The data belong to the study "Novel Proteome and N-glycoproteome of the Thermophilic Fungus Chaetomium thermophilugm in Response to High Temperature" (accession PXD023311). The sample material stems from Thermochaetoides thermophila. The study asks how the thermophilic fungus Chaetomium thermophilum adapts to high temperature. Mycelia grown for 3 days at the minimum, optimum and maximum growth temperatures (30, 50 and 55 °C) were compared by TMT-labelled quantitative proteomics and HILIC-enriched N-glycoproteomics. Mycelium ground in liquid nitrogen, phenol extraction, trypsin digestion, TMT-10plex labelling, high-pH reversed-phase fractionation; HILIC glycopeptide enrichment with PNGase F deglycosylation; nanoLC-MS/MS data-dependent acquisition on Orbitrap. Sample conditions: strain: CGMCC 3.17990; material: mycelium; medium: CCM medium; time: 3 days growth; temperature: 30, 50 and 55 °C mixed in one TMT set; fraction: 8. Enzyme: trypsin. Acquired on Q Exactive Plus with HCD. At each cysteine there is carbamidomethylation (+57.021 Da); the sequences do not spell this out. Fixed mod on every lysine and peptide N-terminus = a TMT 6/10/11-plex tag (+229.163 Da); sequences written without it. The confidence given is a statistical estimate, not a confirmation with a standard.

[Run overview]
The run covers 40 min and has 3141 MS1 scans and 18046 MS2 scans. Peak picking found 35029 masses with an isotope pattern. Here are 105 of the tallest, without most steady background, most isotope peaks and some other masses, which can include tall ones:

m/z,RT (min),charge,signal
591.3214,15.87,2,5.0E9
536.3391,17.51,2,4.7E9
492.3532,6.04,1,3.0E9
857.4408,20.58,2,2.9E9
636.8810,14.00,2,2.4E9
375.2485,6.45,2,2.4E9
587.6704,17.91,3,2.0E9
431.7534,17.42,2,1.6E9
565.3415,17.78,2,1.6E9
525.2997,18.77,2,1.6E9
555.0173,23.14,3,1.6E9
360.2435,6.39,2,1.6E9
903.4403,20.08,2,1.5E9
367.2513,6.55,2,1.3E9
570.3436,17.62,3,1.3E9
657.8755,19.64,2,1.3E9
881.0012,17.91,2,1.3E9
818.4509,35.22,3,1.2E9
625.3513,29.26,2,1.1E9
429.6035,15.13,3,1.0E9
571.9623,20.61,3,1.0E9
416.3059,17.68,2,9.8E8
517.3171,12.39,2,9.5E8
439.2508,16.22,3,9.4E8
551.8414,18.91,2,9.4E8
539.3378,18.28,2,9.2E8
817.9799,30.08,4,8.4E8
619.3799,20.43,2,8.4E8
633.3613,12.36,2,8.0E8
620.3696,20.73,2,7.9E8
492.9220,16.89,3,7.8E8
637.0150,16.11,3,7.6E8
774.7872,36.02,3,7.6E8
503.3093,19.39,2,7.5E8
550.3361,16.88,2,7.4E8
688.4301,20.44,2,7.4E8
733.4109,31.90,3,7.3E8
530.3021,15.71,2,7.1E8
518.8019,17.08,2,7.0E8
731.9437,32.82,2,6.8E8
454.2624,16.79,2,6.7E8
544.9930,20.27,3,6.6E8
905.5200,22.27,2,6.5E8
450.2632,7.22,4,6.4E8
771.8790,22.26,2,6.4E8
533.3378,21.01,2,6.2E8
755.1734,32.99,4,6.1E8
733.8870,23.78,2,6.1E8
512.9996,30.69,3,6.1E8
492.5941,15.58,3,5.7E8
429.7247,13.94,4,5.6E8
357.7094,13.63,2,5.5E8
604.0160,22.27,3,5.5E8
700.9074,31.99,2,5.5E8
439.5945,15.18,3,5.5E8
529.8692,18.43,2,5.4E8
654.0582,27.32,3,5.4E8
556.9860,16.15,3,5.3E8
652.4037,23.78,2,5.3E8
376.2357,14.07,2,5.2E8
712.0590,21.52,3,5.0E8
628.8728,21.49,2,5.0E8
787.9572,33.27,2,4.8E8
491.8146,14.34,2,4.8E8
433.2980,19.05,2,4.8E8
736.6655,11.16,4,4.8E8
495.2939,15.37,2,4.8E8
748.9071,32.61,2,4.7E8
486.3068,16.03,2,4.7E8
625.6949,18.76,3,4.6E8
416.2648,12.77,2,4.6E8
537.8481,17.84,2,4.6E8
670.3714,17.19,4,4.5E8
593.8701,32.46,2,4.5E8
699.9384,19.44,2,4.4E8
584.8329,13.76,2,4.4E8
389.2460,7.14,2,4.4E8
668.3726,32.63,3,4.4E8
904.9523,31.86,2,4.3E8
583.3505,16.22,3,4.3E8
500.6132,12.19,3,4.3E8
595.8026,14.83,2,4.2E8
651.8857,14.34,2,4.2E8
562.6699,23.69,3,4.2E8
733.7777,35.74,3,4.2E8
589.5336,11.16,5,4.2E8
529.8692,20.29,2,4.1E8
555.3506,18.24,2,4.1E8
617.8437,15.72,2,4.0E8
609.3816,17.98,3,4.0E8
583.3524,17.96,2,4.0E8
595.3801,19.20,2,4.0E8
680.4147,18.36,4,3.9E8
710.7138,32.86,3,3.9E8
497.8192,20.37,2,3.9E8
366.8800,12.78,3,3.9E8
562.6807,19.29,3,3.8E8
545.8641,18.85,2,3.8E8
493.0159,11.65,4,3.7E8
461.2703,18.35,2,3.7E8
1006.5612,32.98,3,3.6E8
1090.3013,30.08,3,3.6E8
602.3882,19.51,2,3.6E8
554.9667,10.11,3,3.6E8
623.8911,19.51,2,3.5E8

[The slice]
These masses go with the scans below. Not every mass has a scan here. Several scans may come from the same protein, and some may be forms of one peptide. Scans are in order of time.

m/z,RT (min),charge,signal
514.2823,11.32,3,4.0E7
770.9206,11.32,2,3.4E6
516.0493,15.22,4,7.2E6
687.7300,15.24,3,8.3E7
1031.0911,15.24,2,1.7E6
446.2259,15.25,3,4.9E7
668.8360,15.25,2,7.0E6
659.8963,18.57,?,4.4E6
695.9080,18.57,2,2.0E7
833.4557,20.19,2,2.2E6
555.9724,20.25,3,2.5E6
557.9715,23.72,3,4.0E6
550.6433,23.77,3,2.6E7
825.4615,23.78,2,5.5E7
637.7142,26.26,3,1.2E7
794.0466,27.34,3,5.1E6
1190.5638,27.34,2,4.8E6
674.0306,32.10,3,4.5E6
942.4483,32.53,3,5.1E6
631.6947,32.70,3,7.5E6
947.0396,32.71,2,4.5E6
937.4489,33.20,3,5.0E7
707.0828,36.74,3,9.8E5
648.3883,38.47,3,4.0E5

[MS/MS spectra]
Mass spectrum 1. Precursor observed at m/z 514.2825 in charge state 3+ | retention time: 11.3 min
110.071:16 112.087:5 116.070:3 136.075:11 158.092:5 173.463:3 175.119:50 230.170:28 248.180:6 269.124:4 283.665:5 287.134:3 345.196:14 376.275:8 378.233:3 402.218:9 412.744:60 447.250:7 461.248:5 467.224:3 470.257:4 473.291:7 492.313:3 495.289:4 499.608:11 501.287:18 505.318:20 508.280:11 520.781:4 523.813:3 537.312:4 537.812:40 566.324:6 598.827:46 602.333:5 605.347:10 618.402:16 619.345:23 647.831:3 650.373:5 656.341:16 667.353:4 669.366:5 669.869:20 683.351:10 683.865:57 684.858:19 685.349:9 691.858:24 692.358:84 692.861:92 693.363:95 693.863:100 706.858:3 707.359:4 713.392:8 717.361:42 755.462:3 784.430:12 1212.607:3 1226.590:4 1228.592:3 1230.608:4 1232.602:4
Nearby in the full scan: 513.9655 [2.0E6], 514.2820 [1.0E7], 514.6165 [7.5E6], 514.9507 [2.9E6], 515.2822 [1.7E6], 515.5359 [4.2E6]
Ranking: {"DGVTDKYER": "99%"}
From: Prohibitin-like protein (CTHT_0041710, G0SAB8, Chaetomium thermophilum)
Fragment annotation:
- y4^2, 412.74
- b8^2, 683.87
- y1, 175.12
- y8^2, 598.83
- b5, 717.36
- b6^2, 537.81
- whole tag, 230.17
- b7^2, 619.35
- b3, 501.29
- b1, 345.20
- Imm-Y, 136.08
- prec-H2O^3, 508.28
- b2, 402.22
- a3, 473.29
- y1-NH3, 158.09
- y5-H2O^2, 461.25
- b4, 602.33
- int. KYE, 650.37
- Imm-R-NH3, 112.09
- y6^2, 520.78
- y5^2, 470.26
- y2-NH3, 287.13
- y3, 467.22
Further peaks fit a co-eluting peptide: QHAFAHIEK [z=3] - y1 376.28, b2 495.29, y2 505.32, b3 566.32, y3 618.40, b4 713.39, y4 755.46, b5 784.43

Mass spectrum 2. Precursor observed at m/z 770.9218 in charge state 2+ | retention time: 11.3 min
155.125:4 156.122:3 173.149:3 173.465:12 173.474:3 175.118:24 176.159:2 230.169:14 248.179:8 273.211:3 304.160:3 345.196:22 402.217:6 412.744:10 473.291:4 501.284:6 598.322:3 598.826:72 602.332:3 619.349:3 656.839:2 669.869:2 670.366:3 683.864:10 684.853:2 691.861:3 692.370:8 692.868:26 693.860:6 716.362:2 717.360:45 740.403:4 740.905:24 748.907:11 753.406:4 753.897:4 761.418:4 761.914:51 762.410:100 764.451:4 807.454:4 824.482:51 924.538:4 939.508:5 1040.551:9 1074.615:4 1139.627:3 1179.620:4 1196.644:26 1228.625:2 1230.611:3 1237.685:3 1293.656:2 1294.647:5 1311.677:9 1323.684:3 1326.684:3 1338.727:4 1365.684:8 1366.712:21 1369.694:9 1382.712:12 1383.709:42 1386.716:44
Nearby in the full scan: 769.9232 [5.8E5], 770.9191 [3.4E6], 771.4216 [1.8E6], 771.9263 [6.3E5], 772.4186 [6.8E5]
The same neutral mass as scan 1, at another charge and at about the same time. Recurring here: scan 1's b3, b4, b5, b7^2, b8^2, y1, y4^2 and y8^2.
Ranking: {"DGVTDKYER": "99%"}
From: Prohibitin-like protein (CTHT_0041710, G0SAB8, Chaetomium thermophilum)
Fragment annotation:
- prec-NH3^2, 762.41
- y8^2, 598.83
- prec-H2O^2, 761.91
- y4, 824.48
- b5, 717.36
- y8, 1196.64
- y1, 175.12
- b1, 345.20
- b8, 1366.71
- whole tag, 230.17
- y4^2, 412.74
- b8^2, 683.86
- y6, 1040.55
- b3, 501.28
- b2, 402.22
- y5, 939.51
- b6, 1074.62
- y4-NH3, 807.45
- a3, 473.29
- a8, 1338.73
- y8-NH3, 1179.62
- y7, 1139.63
- b4, 602.33
- y2, 304.16
- b7^2, 619.35
- b7, 1237.69

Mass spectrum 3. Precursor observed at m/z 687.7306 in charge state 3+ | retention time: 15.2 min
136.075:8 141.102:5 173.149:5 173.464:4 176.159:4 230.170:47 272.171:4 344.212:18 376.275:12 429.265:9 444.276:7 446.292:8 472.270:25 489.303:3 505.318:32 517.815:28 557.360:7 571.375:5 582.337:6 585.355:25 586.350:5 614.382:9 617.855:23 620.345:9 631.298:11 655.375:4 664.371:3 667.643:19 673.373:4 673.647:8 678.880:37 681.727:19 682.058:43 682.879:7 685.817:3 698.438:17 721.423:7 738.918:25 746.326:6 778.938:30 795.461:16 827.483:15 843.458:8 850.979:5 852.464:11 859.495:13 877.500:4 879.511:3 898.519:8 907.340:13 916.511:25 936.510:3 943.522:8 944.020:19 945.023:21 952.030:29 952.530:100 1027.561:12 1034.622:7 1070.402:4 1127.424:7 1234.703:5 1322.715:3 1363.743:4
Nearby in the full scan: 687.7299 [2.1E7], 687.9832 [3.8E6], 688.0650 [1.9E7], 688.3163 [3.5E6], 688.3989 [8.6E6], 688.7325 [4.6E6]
Ranking: {"NQIIEAEGKDEK": "99%"}
From: Prohibitin-like protein (CTHT_0041710, G0SAB8, Chaetomium thermophilum)
Fragment annotation:
- whole tag, 230.17
- prec-NH3^3, 682.06
- y2, 505.32
- b10^2, 778.94
- y5^2, 517.82
- y9^2, 738.92
- b2, 472.27
- b3, 585.36
- y7^2, 617.86
- prec-H2O^3, 681.73
- b1, 344.21
- b4, 698.44
- y10^2, 795.46
- b5, 827.48
- y11^2, 859.50
- y1, 376.28
- b7, 1027.56
- y3, 620.35
- b11^2, 843.46
- b6, 898.52
- a3, 557.36
- y5, 1034.62
- a2, 444.28
- b9^2, 721.42
- y6^2, 582.34
- y11-NH3^2, 850.98
- y7, 1234.70
- y8, 1363.74
- y8-H2O^2, 673.37
- y4^2, 489.30

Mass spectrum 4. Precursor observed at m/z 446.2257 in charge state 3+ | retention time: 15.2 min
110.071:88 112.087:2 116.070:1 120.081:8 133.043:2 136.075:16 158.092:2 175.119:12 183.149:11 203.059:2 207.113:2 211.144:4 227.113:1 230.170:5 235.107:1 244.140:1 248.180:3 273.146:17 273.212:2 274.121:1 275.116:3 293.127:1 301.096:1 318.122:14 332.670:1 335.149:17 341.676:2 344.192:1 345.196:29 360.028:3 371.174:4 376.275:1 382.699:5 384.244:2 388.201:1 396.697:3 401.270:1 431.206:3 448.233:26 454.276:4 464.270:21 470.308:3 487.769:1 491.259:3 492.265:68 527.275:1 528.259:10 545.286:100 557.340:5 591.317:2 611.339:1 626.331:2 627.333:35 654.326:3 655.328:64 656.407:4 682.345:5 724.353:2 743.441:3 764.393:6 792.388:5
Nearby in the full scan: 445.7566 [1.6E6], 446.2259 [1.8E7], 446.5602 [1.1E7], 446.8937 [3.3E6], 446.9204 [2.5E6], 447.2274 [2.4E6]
Ranking: {"DFYHPICR": "99%"}
From: Peptidase M1 leukotriene A4 hydrolase/aminopeptidase C-terminal domain-containing protein (CTHT_0062520, G0SE57, Chaetomium thermophilum)
Fragment annotation:
- y4, 545.29
- Imm-H, 110.07
- b2, 492.27
- b3, 655.33
- a3, 627.33
- b1, 345.20
- y3, 448.23
- a2, 464.27
- y2, 335.15
- y4^2, 273.15
- Imm-Y, 136.08
- y2-NH3, 318.12
- y1, 175.12
- int. PI-CO, 183.15
- y4-NH3, 528.26
- Imm-F, 120.08
- a4, 764.39
- b4, 792.39
- y5, 682.35
- whole tag, 230.17
- int. PI, 211.14
- int. PIC, 371.17
- y3-NH3, 431.21
- b4^2, 396.70
- y1-NH3, 158.09
- y5^2, 341.68
- Imm-R-NH3, 112.09
- Imm-C(cam), 133.04
- int. IC, 274.12
- y4-H2O, 527.28

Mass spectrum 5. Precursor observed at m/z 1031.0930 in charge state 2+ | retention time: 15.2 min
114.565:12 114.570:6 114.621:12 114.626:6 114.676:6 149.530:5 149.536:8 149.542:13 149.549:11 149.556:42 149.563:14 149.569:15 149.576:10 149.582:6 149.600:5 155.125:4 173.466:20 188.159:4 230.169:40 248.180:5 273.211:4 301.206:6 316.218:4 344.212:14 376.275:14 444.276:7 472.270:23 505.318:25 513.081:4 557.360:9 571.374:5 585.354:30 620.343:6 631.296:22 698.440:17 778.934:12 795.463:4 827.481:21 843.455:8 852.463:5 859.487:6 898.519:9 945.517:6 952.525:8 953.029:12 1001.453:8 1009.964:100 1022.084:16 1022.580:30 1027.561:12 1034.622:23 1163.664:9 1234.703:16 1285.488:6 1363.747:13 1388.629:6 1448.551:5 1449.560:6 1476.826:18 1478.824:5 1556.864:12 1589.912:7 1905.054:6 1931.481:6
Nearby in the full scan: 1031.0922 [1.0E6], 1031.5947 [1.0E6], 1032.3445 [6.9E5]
The same neutral mass as scan 3, at another charge and at about the same time. Recurring here: that scan's y1, y2, y3, y5, y7, y8, y10^2 and y11^2.
Ranking: {"NQIIEAEGKDEK": "99%"}
From: Prohibitin-like protein (CTHT_0041710, G0SAB8, Chaetomium thermophilum)
Fragment annotation:
- whole tag, 230.17
- b3, 585.35
- prec-NH3^2, 1022.58
- y2, 505.32
- y5, 1034.62
- b2, 472.27
- b5, 827.48
- y9, 1476.83
- b4, 698.44
- prec-H2O^2, 1022.08
- y7, 1234.70
- b1, 344.21
- y1, 376.28
- y8, 1363.75
- b7, 1027.56
- b10, 1556.86
- b10^2, 778.93
- y6, 1163.66
- a3, 557.36
- b6, 898.52
- b11^2, 843.46
- y10, 1589.91
- a2, 444.28
- y3, 620.34
- y11^2, 859.49
- a1, 316.22
- y10^2, 795.46

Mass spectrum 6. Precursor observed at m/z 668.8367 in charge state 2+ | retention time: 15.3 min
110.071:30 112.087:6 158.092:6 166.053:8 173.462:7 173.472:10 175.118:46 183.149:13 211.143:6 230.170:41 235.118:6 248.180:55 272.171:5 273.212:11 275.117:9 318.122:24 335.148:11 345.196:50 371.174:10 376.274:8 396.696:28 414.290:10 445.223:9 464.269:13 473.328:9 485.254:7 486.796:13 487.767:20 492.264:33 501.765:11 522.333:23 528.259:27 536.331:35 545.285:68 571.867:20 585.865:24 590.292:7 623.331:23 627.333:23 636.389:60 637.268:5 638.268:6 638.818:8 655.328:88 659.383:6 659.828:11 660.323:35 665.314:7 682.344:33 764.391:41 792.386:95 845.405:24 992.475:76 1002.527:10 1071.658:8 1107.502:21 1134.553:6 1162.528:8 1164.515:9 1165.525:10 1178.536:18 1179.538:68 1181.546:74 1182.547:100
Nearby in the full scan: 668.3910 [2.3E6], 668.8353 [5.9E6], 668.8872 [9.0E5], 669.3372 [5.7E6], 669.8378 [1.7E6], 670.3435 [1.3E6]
Same neutral mass as scan 4, in a different charge state and at about the same time. Shared peaks include scan 4's b2, b3, b4, b4^2, y1, y2, y4 and y5.
Ranking: {"DFYHPICR": "99%"}
From: Peptidase M1 leukotriene A4 hydrolase/aminopeptidase C-terminal domain-containing protein (CTHT_0062520, G0SE57, Chaetomium thermophilum)
Fragment annotation:
- b4, 792.39
- b3, 655.33
- y7, 992.48
- y4, 545.29
- b1, 345.20
- y1, 175.12
- a4, 764.39
- whole tag, 230.17
- prec-NH3^2, 660.32
- b2, 492.26
- y5, 682.34
- Imm-H, 110.07
- b4^2, 396.70
- y4-NH3, 528.26
- y2-NH3, 318.12
- y6, 845.41
- a3, 627.33
- a2, 464.27
- int. PI-CO, 183.15
- b6^2, 501.77
- prec-H2O^2, 659.83
- y2, 335.15
- b6, 1002.53
- int. PIC, 371.17
- b5^2, 445.22
- y5-NH3, 665.31
- Imm-R-NH3, 112.09
- int. HP, 235.12
- int. PI, 211.14
- y1-NH3, 158.09

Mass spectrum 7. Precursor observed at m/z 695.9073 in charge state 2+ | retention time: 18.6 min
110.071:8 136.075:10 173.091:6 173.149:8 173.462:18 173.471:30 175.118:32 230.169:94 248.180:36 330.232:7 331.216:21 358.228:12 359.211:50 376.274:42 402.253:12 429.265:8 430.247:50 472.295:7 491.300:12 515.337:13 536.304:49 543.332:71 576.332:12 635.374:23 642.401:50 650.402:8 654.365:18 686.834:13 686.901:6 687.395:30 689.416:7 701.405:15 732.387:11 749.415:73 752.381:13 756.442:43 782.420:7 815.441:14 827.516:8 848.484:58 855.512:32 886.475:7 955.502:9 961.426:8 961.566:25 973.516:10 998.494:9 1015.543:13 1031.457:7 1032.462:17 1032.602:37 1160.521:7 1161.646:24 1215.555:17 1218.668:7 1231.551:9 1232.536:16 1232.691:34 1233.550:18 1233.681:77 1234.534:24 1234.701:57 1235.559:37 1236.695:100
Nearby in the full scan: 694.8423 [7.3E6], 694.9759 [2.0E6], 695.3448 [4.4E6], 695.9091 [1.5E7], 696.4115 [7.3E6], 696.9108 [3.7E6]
Ranking: {"EALVNVCK": "99%"}
From: DNA-directed RNA polymerase RBP11-like dimerisation domain-containing protein (CTHT_0061440, G0SFB3, Chaetomium thermophilum)
Fragment annotation:
- whole tag, 230.17
- y4, 749.42
- b3, 543.33
- y5, 848.48
- b1, 359.21
- b2, 430.25
- b4, 642.40
- y2, 536.30
- b5, 756.44
- y1, 376.27
- y7, 1032.60
- b6, 855.51
- prec-NH3^2, 687.40
- y6, 961.57
- y3, 635.37
- a1, 331.22
- b7, 1015.54
- a3, 515.34
- a2, 402.25
- y4-NH3, 732.39
- a6, 827.52
- prec-H2O^2, 686.90

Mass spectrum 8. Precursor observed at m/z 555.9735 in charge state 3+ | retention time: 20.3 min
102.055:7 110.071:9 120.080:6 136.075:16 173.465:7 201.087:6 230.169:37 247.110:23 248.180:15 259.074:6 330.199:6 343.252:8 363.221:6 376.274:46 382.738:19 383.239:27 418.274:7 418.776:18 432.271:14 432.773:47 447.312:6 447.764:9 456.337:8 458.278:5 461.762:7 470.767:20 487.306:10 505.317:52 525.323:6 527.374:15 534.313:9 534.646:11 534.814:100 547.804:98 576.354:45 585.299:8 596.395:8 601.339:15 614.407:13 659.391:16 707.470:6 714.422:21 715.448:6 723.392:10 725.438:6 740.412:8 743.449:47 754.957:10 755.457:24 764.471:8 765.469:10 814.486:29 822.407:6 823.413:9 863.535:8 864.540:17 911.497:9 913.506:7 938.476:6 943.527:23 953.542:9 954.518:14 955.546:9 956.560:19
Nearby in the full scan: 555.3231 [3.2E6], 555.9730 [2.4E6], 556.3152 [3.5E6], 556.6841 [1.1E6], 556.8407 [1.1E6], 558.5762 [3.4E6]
Ranking: {"ILASEAEM(+15.99)AEK": "99%"}
From: Prohibitin-like protein (CTHT_0041710, G0SAB8, Chaetomium thermophilum)
Fragment annotation:
- y2, 505.32
- b5, 743.45
- y1, 376.27
- y3, 576.35
- whole tag, 230.17
- b6, 814.49
- b7, 943.53
- y4-CH4SO, 659.39
- b3, 527.37
- b4, 614.41
- prec-CH4SO^3, 534.65
- y2-H2O, 487.31
- y4, 723.39
- b4-H2O, 596.40
- b2, 456.34
- b1, 343.25
- Imm-E, 102.06
- b5-H2O, 725.44
- a5, 715.45

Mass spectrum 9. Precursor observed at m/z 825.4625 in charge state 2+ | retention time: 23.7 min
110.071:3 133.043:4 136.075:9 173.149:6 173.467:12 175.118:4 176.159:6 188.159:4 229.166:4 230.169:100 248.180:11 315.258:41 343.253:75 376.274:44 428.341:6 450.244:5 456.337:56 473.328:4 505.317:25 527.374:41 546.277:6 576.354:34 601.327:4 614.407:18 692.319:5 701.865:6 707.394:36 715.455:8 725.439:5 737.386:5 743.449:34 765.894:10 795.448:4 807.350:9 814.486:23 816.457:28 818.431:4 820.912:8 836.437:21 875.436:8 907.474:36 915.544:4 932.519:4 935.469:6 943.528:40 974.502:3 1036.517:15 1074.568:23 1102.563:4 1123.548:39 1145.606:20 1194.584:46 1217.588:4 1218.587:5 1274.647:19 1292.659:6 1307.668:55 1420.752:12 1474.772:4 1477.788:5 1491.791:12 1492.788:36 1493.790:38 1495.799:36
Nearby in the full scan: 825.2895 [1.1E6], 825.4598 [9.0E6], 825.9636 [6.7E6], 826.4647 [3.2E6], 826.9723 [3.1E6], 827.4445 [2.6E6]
Compared with scan 8, the neutral mass is about 15.99 Da lighter. Recurring here: that scan's b3, b4, b5, b6, b7, y1, y2 and y3. Shifted by that mass: scan 8's y4 to 707.39.
Ranking: {"ILASEAEMAEK": "99%"}
From: Prohibitin-like protein (CTHT_0041710, G0SAB8, Chaetomium thermophilum)
Fragment annotation:
- whole tag, 230.17
- b1, 343.25
- b2, 456.34
- y10, 1307.67
- y9, 1194.58
- y1, 376.27
- b3, 527.37
- a1, 315.26
- b7, 943.53
- y8, 1123.55
- y6, 907.47
- y4, 707.39
- y3, 576.35
- b5, 743.45
- prec-H2O^2, 816.46
- y2, 505.32
- b6, 814.49
- b8, 1074.57
- y5, 836.44
- b9, 1145.61
- b10, 1274.65
- b4, 614.41
- y7, 1036.52
- a5, 715.46
- a2, 428.34
- b5-H2O, 725.44
- y5-H2O, 818.43

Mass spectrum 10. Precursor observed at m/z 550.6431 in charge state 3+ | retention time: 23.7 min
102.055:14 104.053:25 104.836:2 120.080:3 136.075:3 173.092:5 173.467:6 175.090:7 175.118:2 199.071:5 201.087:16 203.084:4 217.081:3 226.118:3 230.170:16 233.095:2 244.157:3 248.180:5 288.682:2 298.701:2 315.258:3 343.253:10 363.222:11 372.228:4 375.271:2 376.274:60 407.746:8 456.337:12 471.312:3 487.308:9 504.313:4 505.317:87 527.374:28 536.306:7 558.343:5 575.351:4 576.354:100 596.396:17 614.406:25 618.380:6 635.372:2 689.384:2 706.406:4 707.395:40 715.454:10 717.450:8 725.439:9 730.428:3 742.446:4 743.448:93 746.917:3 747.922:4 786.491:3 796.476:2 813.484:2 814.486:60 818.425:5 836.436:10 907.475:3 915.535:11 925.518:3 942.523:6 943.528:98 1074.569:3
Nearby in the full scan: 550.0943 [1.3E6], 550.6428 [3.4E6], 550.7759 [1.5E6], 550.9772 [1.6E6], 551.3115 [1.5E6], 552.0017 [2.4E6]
The same neutral mass as scan 9, in a different charge state and at about the same time. Recurring here: that scan's b7, b8, y1, y2, y3, y4, y5 and y6.
Ranking: {"ILASEAEMAEK": "99%"}
From: Prohibitin-like protein (CTHT_0041710, G0SAB8, Chaetomium thermophilum)
Fragment annotation:
- y3, 576.35
- b7, 943.53
- b5, 743.45
- y2, 505.32
- y1, 376.27
- b6, 814.49
- y4, 707.40
- b3, 527.37
- Imm-M, 104.05
- b4, 614.41
- b4-H2O, 596.40
- int. EA, 201.09
- whole tag, 230.17
- Imm-E, 102.06
- b2, 456.34
- a7, 915.54
- y5, 836.44
- a5, 715.45
- b1, 343.25
- b5-H2O, 725.44
- y2-H2O, 487.31
- int. MA-CO, 175.09
- int. EA-CO, 173.09
- y5-H2O, 818.43
- int. SE-H2O, 199.07
- y3-H2O, 558.34
- int. MA, 203.08
- a6, 786.49
- b7-H2O, 925.52
- y2-H2O^2, 244.16
- int. SE, 217.08
- a1, 315.26
- b8, 1074.57
- y6, 907.48
- b6-H2O, 796.48
- y4-H2O, 689.38
- y3^2, 288.68

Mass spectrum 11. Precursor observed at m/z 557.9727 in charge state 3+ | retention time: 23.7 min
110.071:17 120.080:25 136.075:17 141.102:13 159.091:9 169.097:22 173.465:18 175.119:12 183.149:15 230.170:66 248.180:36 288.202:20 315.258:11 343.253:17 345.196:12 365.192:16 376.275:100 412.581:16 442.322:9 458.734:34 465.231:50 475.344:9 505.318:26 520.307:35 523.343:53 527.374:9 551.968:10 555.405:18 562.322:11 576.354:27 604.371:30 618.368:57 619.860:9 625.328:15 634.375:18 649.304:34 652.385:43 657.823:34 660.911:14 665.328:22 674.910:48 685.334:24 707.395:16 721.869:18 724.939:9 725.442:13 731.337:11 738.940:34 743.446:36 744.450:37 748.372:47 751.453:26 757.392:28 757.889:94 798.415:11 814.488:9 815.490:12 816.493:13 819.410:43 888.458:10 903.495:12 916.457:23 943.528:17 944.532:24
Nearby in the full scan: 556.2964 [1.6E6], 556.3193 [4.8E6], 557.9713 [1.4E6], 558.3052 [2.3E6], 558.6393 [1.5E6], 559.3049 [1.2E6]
Compared with scan 9, the neutral mass is about 21.99 Da heavier. Recurring here: that scan's b1, b3, b5, b6, y1, y2, y3 and y4.
Ranking: {"ILASEAEMAEK plus a sodium ion in place of a proton (+21.982 Da), site not determined": "90%"}
From: Prohibitin-like protein (CTHT_0041710, G0SAB8, Chaetomium thermophilum)
Fragment annotation:
- y1, 376.28
- whole tag, 230.17
- y6^2, 465.23
- b5, 743.45
- y3, 576.35
- y2, 505.32
- y10^2, 665.33
- b1, 343.25
- y4, 707.40
- b5-H2O, 725.44
- y4-H2O^2, 345.20
- a1, 315.26
- prec-H2O^3, 551.97
- b3, 527.37
- b6, 814.49

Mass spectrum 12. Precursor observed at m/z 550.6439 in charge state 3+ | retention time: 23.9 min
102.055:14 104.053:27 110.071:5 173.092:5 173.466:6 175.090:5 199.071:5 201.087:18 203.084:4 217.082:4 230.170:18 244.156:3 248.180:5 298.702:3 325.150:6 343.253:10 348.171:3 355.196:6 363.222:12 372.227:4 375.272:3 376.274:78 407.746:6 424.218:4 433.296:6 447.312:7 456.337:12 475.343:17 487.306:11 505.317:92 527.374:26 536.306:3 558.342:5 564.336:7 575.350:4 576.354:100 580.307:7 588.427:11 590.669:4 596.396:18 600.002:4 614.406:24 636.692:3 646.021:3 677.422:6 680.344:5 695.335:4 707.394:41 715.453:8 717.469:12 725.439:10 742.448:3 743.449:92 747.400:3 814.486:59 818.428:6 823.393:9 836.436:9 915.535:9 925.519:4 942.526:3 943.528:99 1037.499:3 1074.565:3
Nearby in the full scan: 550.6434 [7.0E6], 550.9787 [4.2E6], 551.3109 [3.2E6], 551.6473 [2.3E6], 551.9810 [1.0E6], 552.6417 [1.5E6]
Same neutral mass as scan 9, at another charge and at about the same time. Shared peaks include scan 9's b6, b7, b8, y1, y2, y3, y4 and y5.
Ranking: {"ILASEAEMAEK": "99%"}
From: Prohibitin-like protein (CTHT_0041710, G0SAB8, Chaetomium thermophilum)
Fragment annotation:
- y3, 576.35
- b7, 943.53
- y2, 505.32
- b5, 743.45
- y1, 376.27
- b6, 814.49
- y4, 707.39
- Imm-M, 104.05
- b3, 527.37
- b4, 614.41
- int. EA, 201.09
- b4-H2O, 596.40
- whole tag, 230.17
- Imm-E, 102.06
- b2, 456.34
- y2-H2O, 487.31
- b1, 343.25
- b5-H2O, 725.44
- y5, 836.44
- a7, 915.54
- a5, 715.45
- y5-H2O, 818.43
- int. MA-CO, 175.09
- int. SE-H2O, 199.07
- int. EA-CO, 173.09
- y3-H2O, 558.34
- int. MA, 203.08
- b7-H2O, 925.52
- int. SE, 217.08
- b8, 1074.57
- y2-H2O^2, 244.16

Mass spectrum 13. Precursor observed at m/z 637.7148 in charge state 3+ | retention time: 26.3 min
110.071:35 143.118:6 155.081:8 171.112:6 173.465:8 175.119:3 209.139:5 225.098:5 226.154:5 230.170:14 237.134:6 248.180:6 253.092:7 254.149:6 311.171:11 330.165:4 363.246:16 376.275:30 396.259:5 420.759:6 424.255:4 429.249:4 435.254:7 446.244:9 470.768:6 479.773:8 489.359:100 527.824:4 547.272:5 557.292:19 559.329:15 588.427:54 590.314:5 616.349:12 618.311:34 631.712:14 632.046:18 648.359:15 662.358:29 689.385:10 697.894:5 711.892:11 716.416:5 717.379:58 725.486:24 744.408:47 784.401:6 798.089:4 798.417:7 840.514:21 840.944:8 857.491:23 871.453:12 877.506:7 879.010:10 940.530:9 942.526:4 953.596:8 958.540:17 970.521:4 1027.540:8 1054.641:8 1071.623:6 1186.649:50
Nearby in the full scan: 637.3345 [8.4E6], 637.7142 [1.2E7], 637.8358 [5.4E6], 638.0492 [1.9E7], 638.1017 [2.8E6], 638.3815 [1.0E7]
Ranking: {"SEIGQLTLDHVLK": "99%"}
From: Prohibitin-like protein (CTHT_0041710, G0SAB8, Chaetomium thermophilum)
Fragment annotation:
- y2, 489.36
- y3, 588.43
- b9, 1186.65
- b5, 744.41
- Imm-H, 110.07
- y1, 376.28
- b10^2, 662.36
- y4, 725.49
- b6, 857.49
- y5, 840.51
- prec-H2O^3 M+1, 632.05
- b7, 958.54
- y4^2, 363.25
- b3, 559.33
- prec-H2O^3, 631.71
- whole tag, 230.17
- b4, 616.35
- b11^2, 711.89
- b2, 446.24
- b7-H2O, 940.53
- y6, 953.60
- y7, 1054.64
- int. DH, 253.09
- b8, 1071.62
- y5^2, 420.76
- int. HV, 237.13
- int. IG-CO, 143.12
- int. IG, 171.11
- int. DH-CO, 225.10
- int. HV-CO, 209.14
- a5, 716.42
- y7^2, 527.82
- int. TLD, 330.17
Further peaks fit a co-eluting peptide: EMGAVPGVGLD [z=2] - b3 547.27, y6 557.29, b4 618.31, b5 717.38, b7 871.45, b8 970.52, b9 1027.54

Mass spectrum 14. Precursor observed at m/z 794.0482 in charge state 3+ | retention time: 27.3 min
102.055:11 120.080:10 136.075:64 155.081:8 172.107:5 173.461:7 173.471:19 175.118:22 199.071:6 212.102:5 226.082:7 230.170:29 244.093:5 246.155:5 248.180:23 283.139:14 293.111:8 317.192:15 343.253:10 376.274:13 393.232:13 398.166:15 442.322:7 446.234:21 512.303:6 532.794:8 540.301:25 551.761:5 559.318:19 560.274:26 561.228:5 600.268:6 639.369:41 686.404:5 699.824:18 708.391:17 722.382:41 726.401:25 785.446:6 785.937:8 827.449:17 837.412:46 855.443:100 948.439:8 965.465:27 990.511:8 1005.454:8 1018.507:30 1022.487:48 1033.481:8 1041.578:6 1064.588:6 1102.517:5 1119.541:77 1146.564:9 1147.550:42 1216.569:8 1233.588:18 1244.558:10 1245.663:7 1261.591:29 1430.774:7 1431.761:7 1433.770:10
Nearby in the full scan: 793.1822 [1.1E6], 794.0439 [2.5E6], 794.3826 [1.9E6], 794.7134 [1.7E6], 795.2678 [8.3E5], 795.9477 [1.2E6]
Ranking: {"YFVSEYENPGQDYIEAAR": "99%"}
From: Chromatin modification-related protein EAF3 (CTHT_0015930, G0S244, Chaetomium thermophilum)
Fragment annotation:
- b5, 855.44
- y10, 1119.54
- Imm-Y, 136.08
- y9, 1022.49
- y7, 837.41
- b7, 1147.55
- b3, 639.37
- y6, 722.38
- b6, 1018.51
- whole tag, 230.17
- b8, 1261.59
- y8, 965.47
- y10^2, 560.27
- b2, 540.30
- b4, 726.40
- y1, 175.12
- y4, 446.23
- y5, 559.32
- y11, 1233.59
- a5, 827.45
- b4-H2O, 708.39
- int. ENPG, 398.17
- y3, 317.19
- int. PGQ, 283.14
- b1, 393.23
- Imm-E, 102.06
- b8-NH3, 1244.56
- Imm-F, 120.08
- a6, 990.51
- y8-NH3, 948.44
- int. PG, 155.08
- int. EY, 293.11
- y9-NH3, 1005.45
- int. EN-H2O, 226.08
- a2, 512.30
- y10-NH3, 1102.52
- int. NP, 212.10
- int. EN, 244.09
- y10-NH3^2, 551.76
- int. PGQDY, 561.23
- y2, 246.16

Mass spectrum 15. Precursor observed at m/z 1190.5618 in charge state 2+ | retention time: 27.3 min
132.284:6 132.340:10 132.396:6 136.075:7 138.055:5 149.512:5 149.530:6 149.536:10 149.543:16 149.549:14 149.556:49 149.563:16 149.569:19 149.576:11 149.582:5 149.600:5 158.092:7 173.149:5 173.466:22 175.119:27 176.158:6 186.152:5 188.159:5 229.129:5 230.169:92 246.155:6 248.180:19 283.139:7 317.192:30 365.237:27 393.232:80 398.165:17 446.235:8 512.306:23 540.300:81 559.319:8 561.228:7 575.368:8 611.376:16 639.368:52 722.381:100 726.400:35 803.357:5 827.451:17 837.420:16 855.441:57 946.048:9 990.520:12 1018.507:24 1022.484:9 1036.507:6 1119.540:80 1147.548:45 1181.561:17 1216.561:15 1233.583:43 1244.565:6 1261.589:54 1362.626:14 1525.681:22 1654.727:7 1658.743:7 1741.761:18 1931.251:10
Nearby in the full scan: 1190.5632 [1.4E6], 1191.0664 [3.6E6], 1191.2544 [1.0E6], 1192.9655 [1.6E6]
The same neutral mass as scan 14, at another charge and at about the same time. The peaks in common include that scan's y2, y3, y4, y5, y6, y9, y10 and y11.
Ranking: {"YFVSEYENPGQDYIEAAR": "99%"}
From: Chromatin modification-related protein EAF3 (CTHT_0015930, G0S244, Chaetomium thermophilum)
Fragment annotation:
- y6, 722.38
- whole tag, 230.17
- b2, 540.30
- y10, 1119.54
- b1, 393.23
- b5, 855.44
- b8, 1261.59
- b3, 639.37
- b7, 1147.55
- y11, 1233.58
- b4, 726.40
- y3, 317.19
- a1, 365.24
- y1, 175.12
- b6, 1018.51
- a2, 512.31
- y13, 1525.68
- y15, 1741.76
- int. ENPG, 398.17
- prec-H2O^2, 1181.56
- a5, 827.45
- a3, 611.38
- y11-NH3, 1216.56
- y12, 1362.63
- y9, 1022.48
- y4, 446.24
- y5, 559.32
- int. PGQ, 283.14
- b12, 1658.74
- y14, 1654.73
- int. PGQDY, 561.23
- y1-NH3, 158.09
- Imm-Y, 136.08
- y2, 246.16
- b8-NH3, 1244.57
- y2-NH3, 229.13

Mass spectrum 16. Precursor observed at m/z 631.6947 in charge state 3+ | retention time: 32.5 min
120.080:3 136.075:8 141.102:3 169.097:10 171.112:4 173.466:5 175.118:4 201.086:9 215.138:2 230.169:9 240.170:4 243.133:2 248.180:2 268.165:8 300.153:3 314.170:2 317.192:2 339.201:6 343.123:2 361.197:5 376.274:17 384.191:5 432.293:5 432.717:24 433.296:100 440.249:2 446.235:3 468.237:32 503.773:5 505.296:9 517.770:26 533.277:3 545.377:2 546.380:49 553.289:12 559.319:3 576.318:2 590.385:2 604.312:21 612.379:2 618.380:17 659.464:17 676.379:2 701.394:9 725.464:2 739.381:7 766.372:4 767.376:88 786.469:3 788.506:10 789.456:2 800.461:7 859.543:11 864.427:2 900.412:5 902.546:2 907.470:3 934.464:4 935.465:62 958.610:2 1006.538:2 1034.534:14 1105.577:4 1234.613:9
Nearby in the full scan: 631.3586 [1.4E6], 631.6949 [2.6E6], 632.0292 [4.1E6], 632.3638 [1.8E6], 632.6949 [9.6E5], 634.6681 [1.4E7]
Ranking: {"DTSAYPAVAELLGK": "99%"}
From: Peptidase M1 leukotriene A4 hydrolase/aminopeptidase C-terminal domain-containing protein (CTHT_0062520, G0SE57, Chaetomium thermophilum)
Fragment annotation:
- y2, 433.30
- b5, 767.38
- b7, 935.47
- y3, 546.38
- b4, 604.31
- y1, 376.27
- y4, 659.46
- b8, 1034.53
- y6, 859.54
- int. PA, 169.10
- y5, 788.51
- b10, 1234.61
- whole tag, 230.17
- int. AE, 201.09
- int. PAV, 268.17
- Imm-Y, 136.08
- a5, 739.38
- int. PAVA, 339.20
- b9, 1105.58
- int. AV, 171.11
- int. PA-CO, 141.10
- int. VAE, 300.15
- b3, 533.28
- a7, 907.47
- a8, 1006.54
- int. AEL, 314.17
- y7, 958.61
- int. EL-CO, 215.14
- b6, 864.43
- int. EL, 243.13
- a4, 576.32

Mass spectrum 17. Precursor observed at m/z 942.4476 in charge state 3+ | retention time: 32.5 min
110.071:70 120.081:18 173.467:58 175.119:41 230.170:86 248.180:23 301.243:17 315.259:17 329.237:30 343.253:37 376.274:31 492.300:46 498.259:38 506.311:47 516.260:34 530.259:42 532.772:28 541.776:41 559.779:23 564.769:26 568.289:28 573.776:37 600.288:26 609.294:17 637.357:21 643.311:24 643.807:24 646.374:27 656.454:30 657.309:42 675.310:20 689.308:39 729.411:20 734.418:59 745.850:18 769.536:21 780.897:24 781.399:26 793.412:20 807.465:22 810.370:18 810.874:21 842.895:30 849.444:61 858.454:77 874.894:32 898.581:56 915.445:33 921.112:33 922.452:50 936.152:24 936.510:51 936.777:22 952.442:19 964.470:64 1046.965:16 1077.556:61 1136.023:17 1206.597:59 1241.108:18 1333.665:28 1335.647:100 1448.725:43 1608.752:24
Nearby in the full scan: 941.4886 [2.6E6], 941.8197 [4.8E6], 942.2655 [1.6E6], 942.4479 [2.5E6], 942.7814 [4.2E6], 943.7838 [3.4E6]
Ranking: {"VYPGM(+15.99)EHSACLEELDDVEAFLR": "99%"}
From: Acyl-protein thioesterase 1 (CTHT_0012390, G0S154, Chaetomium thermophilum)
Fragment annotation:
- y11, 1335.65
- whole tag, 230.17
- b6-CH4SO, 858.45
- Imm-H, 110.07
- y8, 964.47
- y7, 849.44
- y9, 1077.56
- y6, 734.42
- y10, 1206.60
- b6, 922.45
- y4, 506.31
- b2, 492.30
- y12, 1448.73
- b7^2, 530.26
- y1, 175.12
- b10^2, 689.31
- b8^2, 573.78
- prec-CH4SO^3, 921.11
- b13^2, 874.89
- b1, 329.24
- b4, 646.37
- b9-H2O^2, 600.29
- b8-H2O^2, 564.77
- y13, 1608.75
- prec-NH3^3, 936.78
- b12^2 M+1, 810.87
- b5-CH4SO, 729.41
- b5, 793.41
- y16^2, 952.44
- Imm-F, 120.08
- b12^2, 810.37
- b11^2, 745.85
- b9^2, 609.29
- a1, 301.24

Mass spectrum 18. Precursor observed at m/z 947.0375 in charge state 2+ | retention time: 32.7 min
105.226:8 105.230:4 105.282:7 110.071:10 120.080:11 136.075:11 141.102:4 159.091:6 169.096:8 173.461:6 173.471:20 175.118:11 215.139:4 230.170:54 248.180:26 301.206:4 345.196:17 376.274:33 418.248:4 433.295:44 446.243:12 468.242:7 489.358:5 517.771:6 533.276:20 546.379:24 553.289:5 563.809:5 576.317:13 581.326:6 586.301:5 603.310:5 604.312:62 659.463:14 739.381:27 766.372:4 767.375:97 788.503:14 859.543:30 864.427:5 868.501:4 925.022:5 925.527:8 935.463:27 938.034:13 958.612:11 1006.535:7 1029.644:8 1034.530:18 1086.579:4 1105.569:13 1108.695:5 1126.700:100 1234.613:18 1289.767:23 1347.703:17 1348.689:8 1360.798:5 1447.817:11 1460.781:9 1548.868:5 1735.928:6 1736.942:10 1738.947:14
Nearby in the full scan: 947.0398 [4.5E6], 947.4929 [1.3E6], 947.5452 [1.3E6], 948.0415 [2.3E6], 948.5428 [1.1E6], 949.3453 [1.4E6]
Same neutral mass as scan 16, in a different charge state and at about the same time. Shared peaks include scan 16's b10, y1, y2, y3, y4, y5, y6 and y7.
Ranking: {"DTSAYPAVAELLGK": "99%"}
From: Peptidase M1 leukotriene A4 hydrolase/aminopeptidase C-terminal domain-containing protein (CTHT_0062520, G0SE57, Chaetomium thermophilum)
Fragment annotation:
- y9, 1126.70
- b5, 767.38
- b4, 604.31
- whole tag, 230.17
- y2, 433.30
- y1, 376.27
- y6, 859.54
- a5, 739.38
- b7, 935.46
- y3, 546.38
- y10, 1289.77
- b3, 533.28
- b8, 1034.53
- b10, 1234.61
- b1, 345.20
- b11, 1347.70
- y4, 659.46
- y5, 788.50
- prec-H2O^2, 938.03
- a4, 576.32
- b9, 1105.57
- b2, 446.24
- Imm-Y, 136.08
- y7, 958.61
- b12, 1460.78
- y8, 1029.64
- int. PA, 169.10
- int. PAVAE, 468.24
- a8, 1006.54
- int. PAVAEL, 581.33
- b4-H2O, 586.30
- b6, 864.43
- y11, 1360.80
- y13, 1548.87
- y9-H2O, 1108.70
- a2, 418.25
- int. PA-CO, 141.10

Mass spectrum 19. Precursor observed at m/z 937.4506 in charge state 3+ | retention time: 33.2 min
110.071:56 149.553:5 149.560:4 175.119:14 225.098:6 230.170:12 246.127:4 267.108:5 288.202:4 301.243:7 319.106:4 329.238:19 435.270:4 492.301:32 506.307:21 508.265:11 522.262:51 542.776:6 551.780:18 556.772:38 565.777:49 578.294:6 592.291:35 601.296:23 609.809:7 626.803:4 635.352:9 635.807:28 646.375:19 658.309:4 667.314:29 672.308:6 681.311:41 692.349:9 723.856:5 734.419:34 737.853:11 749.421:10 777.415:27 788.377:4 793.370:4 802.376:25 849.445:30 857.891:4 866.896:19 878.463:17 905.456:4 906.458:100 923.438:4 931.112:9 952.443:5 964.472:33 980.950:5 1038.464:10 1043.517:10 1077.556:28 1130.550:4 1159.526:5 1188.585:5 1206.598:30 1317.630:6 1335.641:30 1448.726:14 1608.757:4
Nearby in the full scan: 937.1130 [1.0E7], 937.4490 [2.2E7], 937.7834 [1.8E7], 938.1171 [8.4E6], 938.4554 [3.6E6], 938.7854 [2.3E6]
Ranking: {"VYPGMEHSACLEELDDVEAFLR as its M+1 isotope": "99%"}
From: Acyl-protein thioesterase 1 (CTHT_0012390, G0S154, Chaetomium thermophilum)
Fragment annotation:
- b6, 906.46
- Imm-H, 110.07
- b7^2, 522.26
- b8^2, 565.78
- b10^2, 681.31
- b8-H2O^2, 556.77
- b9-H2O^2, 592.29
- y6, 734.42
- y8, 964.47
- b2, 492.30
- y7, 849.45
- y10, 1206.60
- y11, 1335.64
- y9, 1077.56
- b5, 777.42
- b12^2, 802.38
- b9^2, 601.30
- y4, 506.31
- b13^2, 866.90
- b1, 329.24
- b4, 646.38
- a6, 878.46
- y12, 1448.73
- y1, 175.12
- whole tag, 230.17
- b11^2, 737.85
- a5, 749.42
- b7, 1043.52
- b16^2, 1038.46
- y5, 635.35
- prec-H2O^3, 931.11
- a1, 301.24
- y11-H2O, 1317.63
- int. HS, 225.10
- b10-H2O^2, 672.31
- y20^2, 1159.53
- y10-H2O, 1188.59
- y16^2, 952.44
- b15^2, 980.95
- int. EH, 267.11
- b12-H2O^2, 793.37
- b14^2, 923.44
- b8, 1130.55
- b13-H2O^2, 857.89
- y13, 1608.76
- y2, 288.20
- int. SAC, 319.11
- y3, 435.27

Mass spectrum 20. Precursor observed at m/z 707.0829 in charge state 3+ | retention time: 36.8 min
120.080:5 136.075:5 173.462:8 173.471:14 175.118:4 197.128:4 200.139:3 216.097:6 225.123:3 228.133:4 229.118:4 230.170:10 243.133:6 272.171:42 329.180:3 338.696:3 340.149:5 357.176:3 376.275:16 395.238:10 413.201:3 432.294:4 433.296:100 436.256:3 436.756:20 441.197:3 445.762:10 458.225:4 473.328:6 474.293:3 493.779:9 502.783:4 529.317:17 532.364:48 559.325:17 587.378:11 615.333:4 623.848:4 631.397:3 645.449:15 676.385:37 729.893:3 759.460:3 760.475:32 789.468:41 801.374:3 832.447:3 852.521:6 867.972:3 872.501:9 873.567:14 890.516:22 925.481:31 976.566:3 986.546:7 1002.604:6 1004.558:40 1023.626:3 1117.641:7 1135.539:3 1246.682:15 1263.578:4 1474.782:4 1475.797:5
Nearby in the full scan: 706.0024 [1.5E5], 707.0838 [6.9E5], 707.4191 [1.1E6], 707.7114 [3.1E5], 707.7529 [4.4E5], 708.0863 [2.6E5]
Ranking: {"AEVFLTNLEIDLVGK": "99%"}
From: Arrestin-like N-terminal domain-containing protein (CTHT_0063780, G0SEH6, Chaetomium thermophilum)
Fragment annotation:
- y2, 433.30
- y3, 532.36
- b5, 789.47
- b7, 1004.56
- b4, 676.39
- y5, 760.48
- b6, 890.52
- b3, 529.32
- y1, 376.28
- y4, 645.45
- b9, 1246.68
- y6, 873.57
- whole tag, 230.17
- b6-H2O, 872.50
- b7-H2O, 986.55
- b8, 1117.64
- y7, 1002.60
- int. LE, 243.13
- int. TN, 216.10
- Imm-F, 120.08
- b11 M+1, 1475.80
- b11, 1474.78
- int. NL, 228.13
- int. EV, 229.12
- int. TNLE, 458.23
- int. NL-CO, 200.14
- a7, 976.57
- int. NLE, 357.18
- int. LTN, 329.18
- int. LE-H2O, 225.12

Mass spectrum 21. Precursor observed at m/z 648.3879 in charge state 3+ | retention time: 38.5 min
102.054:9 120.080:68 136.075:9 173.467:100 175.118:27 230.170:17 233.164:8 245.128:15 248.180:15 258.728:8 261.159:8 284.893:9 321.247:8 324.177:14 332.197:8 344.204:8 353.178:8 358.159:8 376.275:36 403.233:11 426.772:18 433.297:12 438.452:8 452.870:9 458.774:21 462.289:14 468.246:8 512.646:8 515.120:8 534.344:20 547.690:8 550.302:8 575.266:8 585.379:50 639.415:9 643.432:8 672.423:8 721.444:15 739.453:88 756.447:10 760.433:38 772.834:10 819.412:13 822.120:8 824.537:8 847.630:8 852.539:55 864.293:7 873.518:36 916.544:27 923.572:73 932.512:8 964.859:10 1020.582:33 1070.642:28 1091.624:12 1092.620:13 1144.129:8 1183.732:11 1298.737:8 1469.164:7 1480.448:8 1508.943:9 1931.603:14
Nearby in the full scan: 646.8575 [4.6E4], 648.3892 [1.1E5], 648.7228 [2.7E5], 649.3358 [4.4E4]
Ranking: {"ILQ(+0.98)PGLAFLIPFIDR": "95%"}
From: Prohibitin-like protein (CTHT_0041710, G0SAB8, Chaetomium thermophilum)
Fragment annotation:
- b5, 739.45
- b7, 923.57
- Imm-F, 120.08
- b6, 852.54
- b3, 585.38
- y6, 760.43
- y7, 873.52
- y8, 1020.58
- b8, 1070.64
- y1, 175.12
- whole tag, 230.17
- int. PF, 245.13
- b5-H2O, 721.44
- y5^2, 324.18
- y9 M+1, 1092.62
- y9, 1091.62
- y3, 403.23
- b9, 1183.73
- a6, 824.54
- y4, 550.30
- int. FL, 261.16
- int. FL-CO, 233.16
- int. LAF, 332.20

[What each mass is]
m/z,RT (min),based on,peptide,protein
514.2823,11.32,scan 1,DGVTDKYER,Prohibitin-like protein (G0SAB8)
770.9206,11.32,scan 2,DGVTDKYER,Prohibitin-like protein (G0SAB8)
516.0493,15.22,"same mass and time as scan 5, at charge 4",NQIIEAEGKDEK,Prohibitin-like protein (G0SAB8)
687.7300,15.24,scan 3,NQIIEAEGKDEK,Prohibitin-like protein (G0SAB8)
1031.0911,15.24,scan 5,NQIIEAEGKDEK,Prohibitin-like protein (G0SAB8)
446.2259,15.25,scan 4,DFYHPICR,Peptidase M1 leukotriene A4 hydrolase/aminopeptidase C-terminal domain-containing protein (G0SE57)
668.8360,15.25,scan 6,DFYHPICR,Peptidase M1 leukotriene A4 hydrolase/aminopeptidase C-terminal domain-containing protein (G0SE57)
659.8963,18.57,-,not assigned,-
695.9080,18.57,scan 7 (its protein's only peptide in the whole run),EALVNVCK,DNA-directed RNA polymerase RBP11-like dimerisation domain-containing protein (G0SFB3) (rests on one peptide)
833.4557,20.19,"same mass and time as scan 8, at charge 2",ILASEAEM(+15.99)AEK,Prohibitin-like protein (G0SAB8)
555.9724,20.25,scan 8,ILASEAEM(+15.99)AEK,Prohibitin-like protein (G0SAB8)
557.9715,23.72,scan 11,ILASEAEMAEK with a sodium ion in place of a proton (+21.982 Da) (unlocalised),Prohibitin-like protein (G0SAB8)
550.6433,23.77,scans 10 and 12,ILASEAEMAEK,Prohibitin-like protein (G0SAB8)
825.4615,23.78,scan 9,ILASEAEMAEK,Prohibitin-like protein (G0SAB8)
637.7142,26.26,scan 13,SEIGQLTLDHVLK,Prohibitin-like protein (G0SAB8)
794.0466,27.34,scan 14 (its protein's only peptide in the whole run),YFVSEYENPGQDYIEAAR,Chromatin modification-related protein EAF3 (G0S244) (rests on one peptide)
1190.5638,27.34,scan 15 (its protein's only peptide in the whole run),YFVSEYENPGQDYIEAAR,Chromatin modification-related protein EAF3 (G0S244) (rests on one peptide)
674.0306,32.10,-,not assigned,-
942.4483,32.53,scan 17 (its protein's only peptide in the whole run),VYPGM(+15.99)EHSACLEELDDVEAFLR,Acyl-protein thioesterase 1 (G0S154) (rests on one peptide)
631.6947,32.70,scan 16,DTSAYPAVAELLGK,Peptidase M1 leukotriene A4 hydrolase/aminopeptidase C-terminal domain-containing protein (G0SE57)
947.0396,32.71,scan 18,DTSAYPAVAELLGK,Peptidase M1 leukotriene A4 hydrolase/aminopeptidase C-terminal domain-containing protein (G0SE57)
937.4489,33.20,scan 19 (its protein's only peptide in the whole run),VYPGMEHSACLEELDDVEAFLR as its M+1 isotope,Acyl-protein thioesterase 1 (G0S154) (rests on one peptide)
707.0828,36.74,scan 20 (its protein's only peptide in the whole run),AEVFLTNLEIDLVGK,Arrestin-like N-terminal domain-containing protein (G0SEH6) (rests on one peptide)
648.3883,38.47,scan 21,ILQ(+0.98)PGLAFLIPFIDR,Prohibitin-like protein (G0SAB8)

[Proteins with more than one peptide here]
- Scans 1, 2, 3, 5, 8, 9, 10, 11, 12, 13 and 21: 5 peptides of Prohibitin-like protein (CTHT_0041710, G0SAB8, Chaetomium thermophilum). These scans cover residues 110-124, 188-200, 278-288, 389-400 and 410-418 of its 421 residues.
- Scans 4, 6, 16 and 18: 2 peptides of Peptidase M1 leukotriene A4 hydrolase/aminopeptidase C-terminal domain-containing protein (CTHT_0062520, G0SE57, Chaetomium thermophilum). These scans cover residues 547-560 and 591-598 of its 612 residues.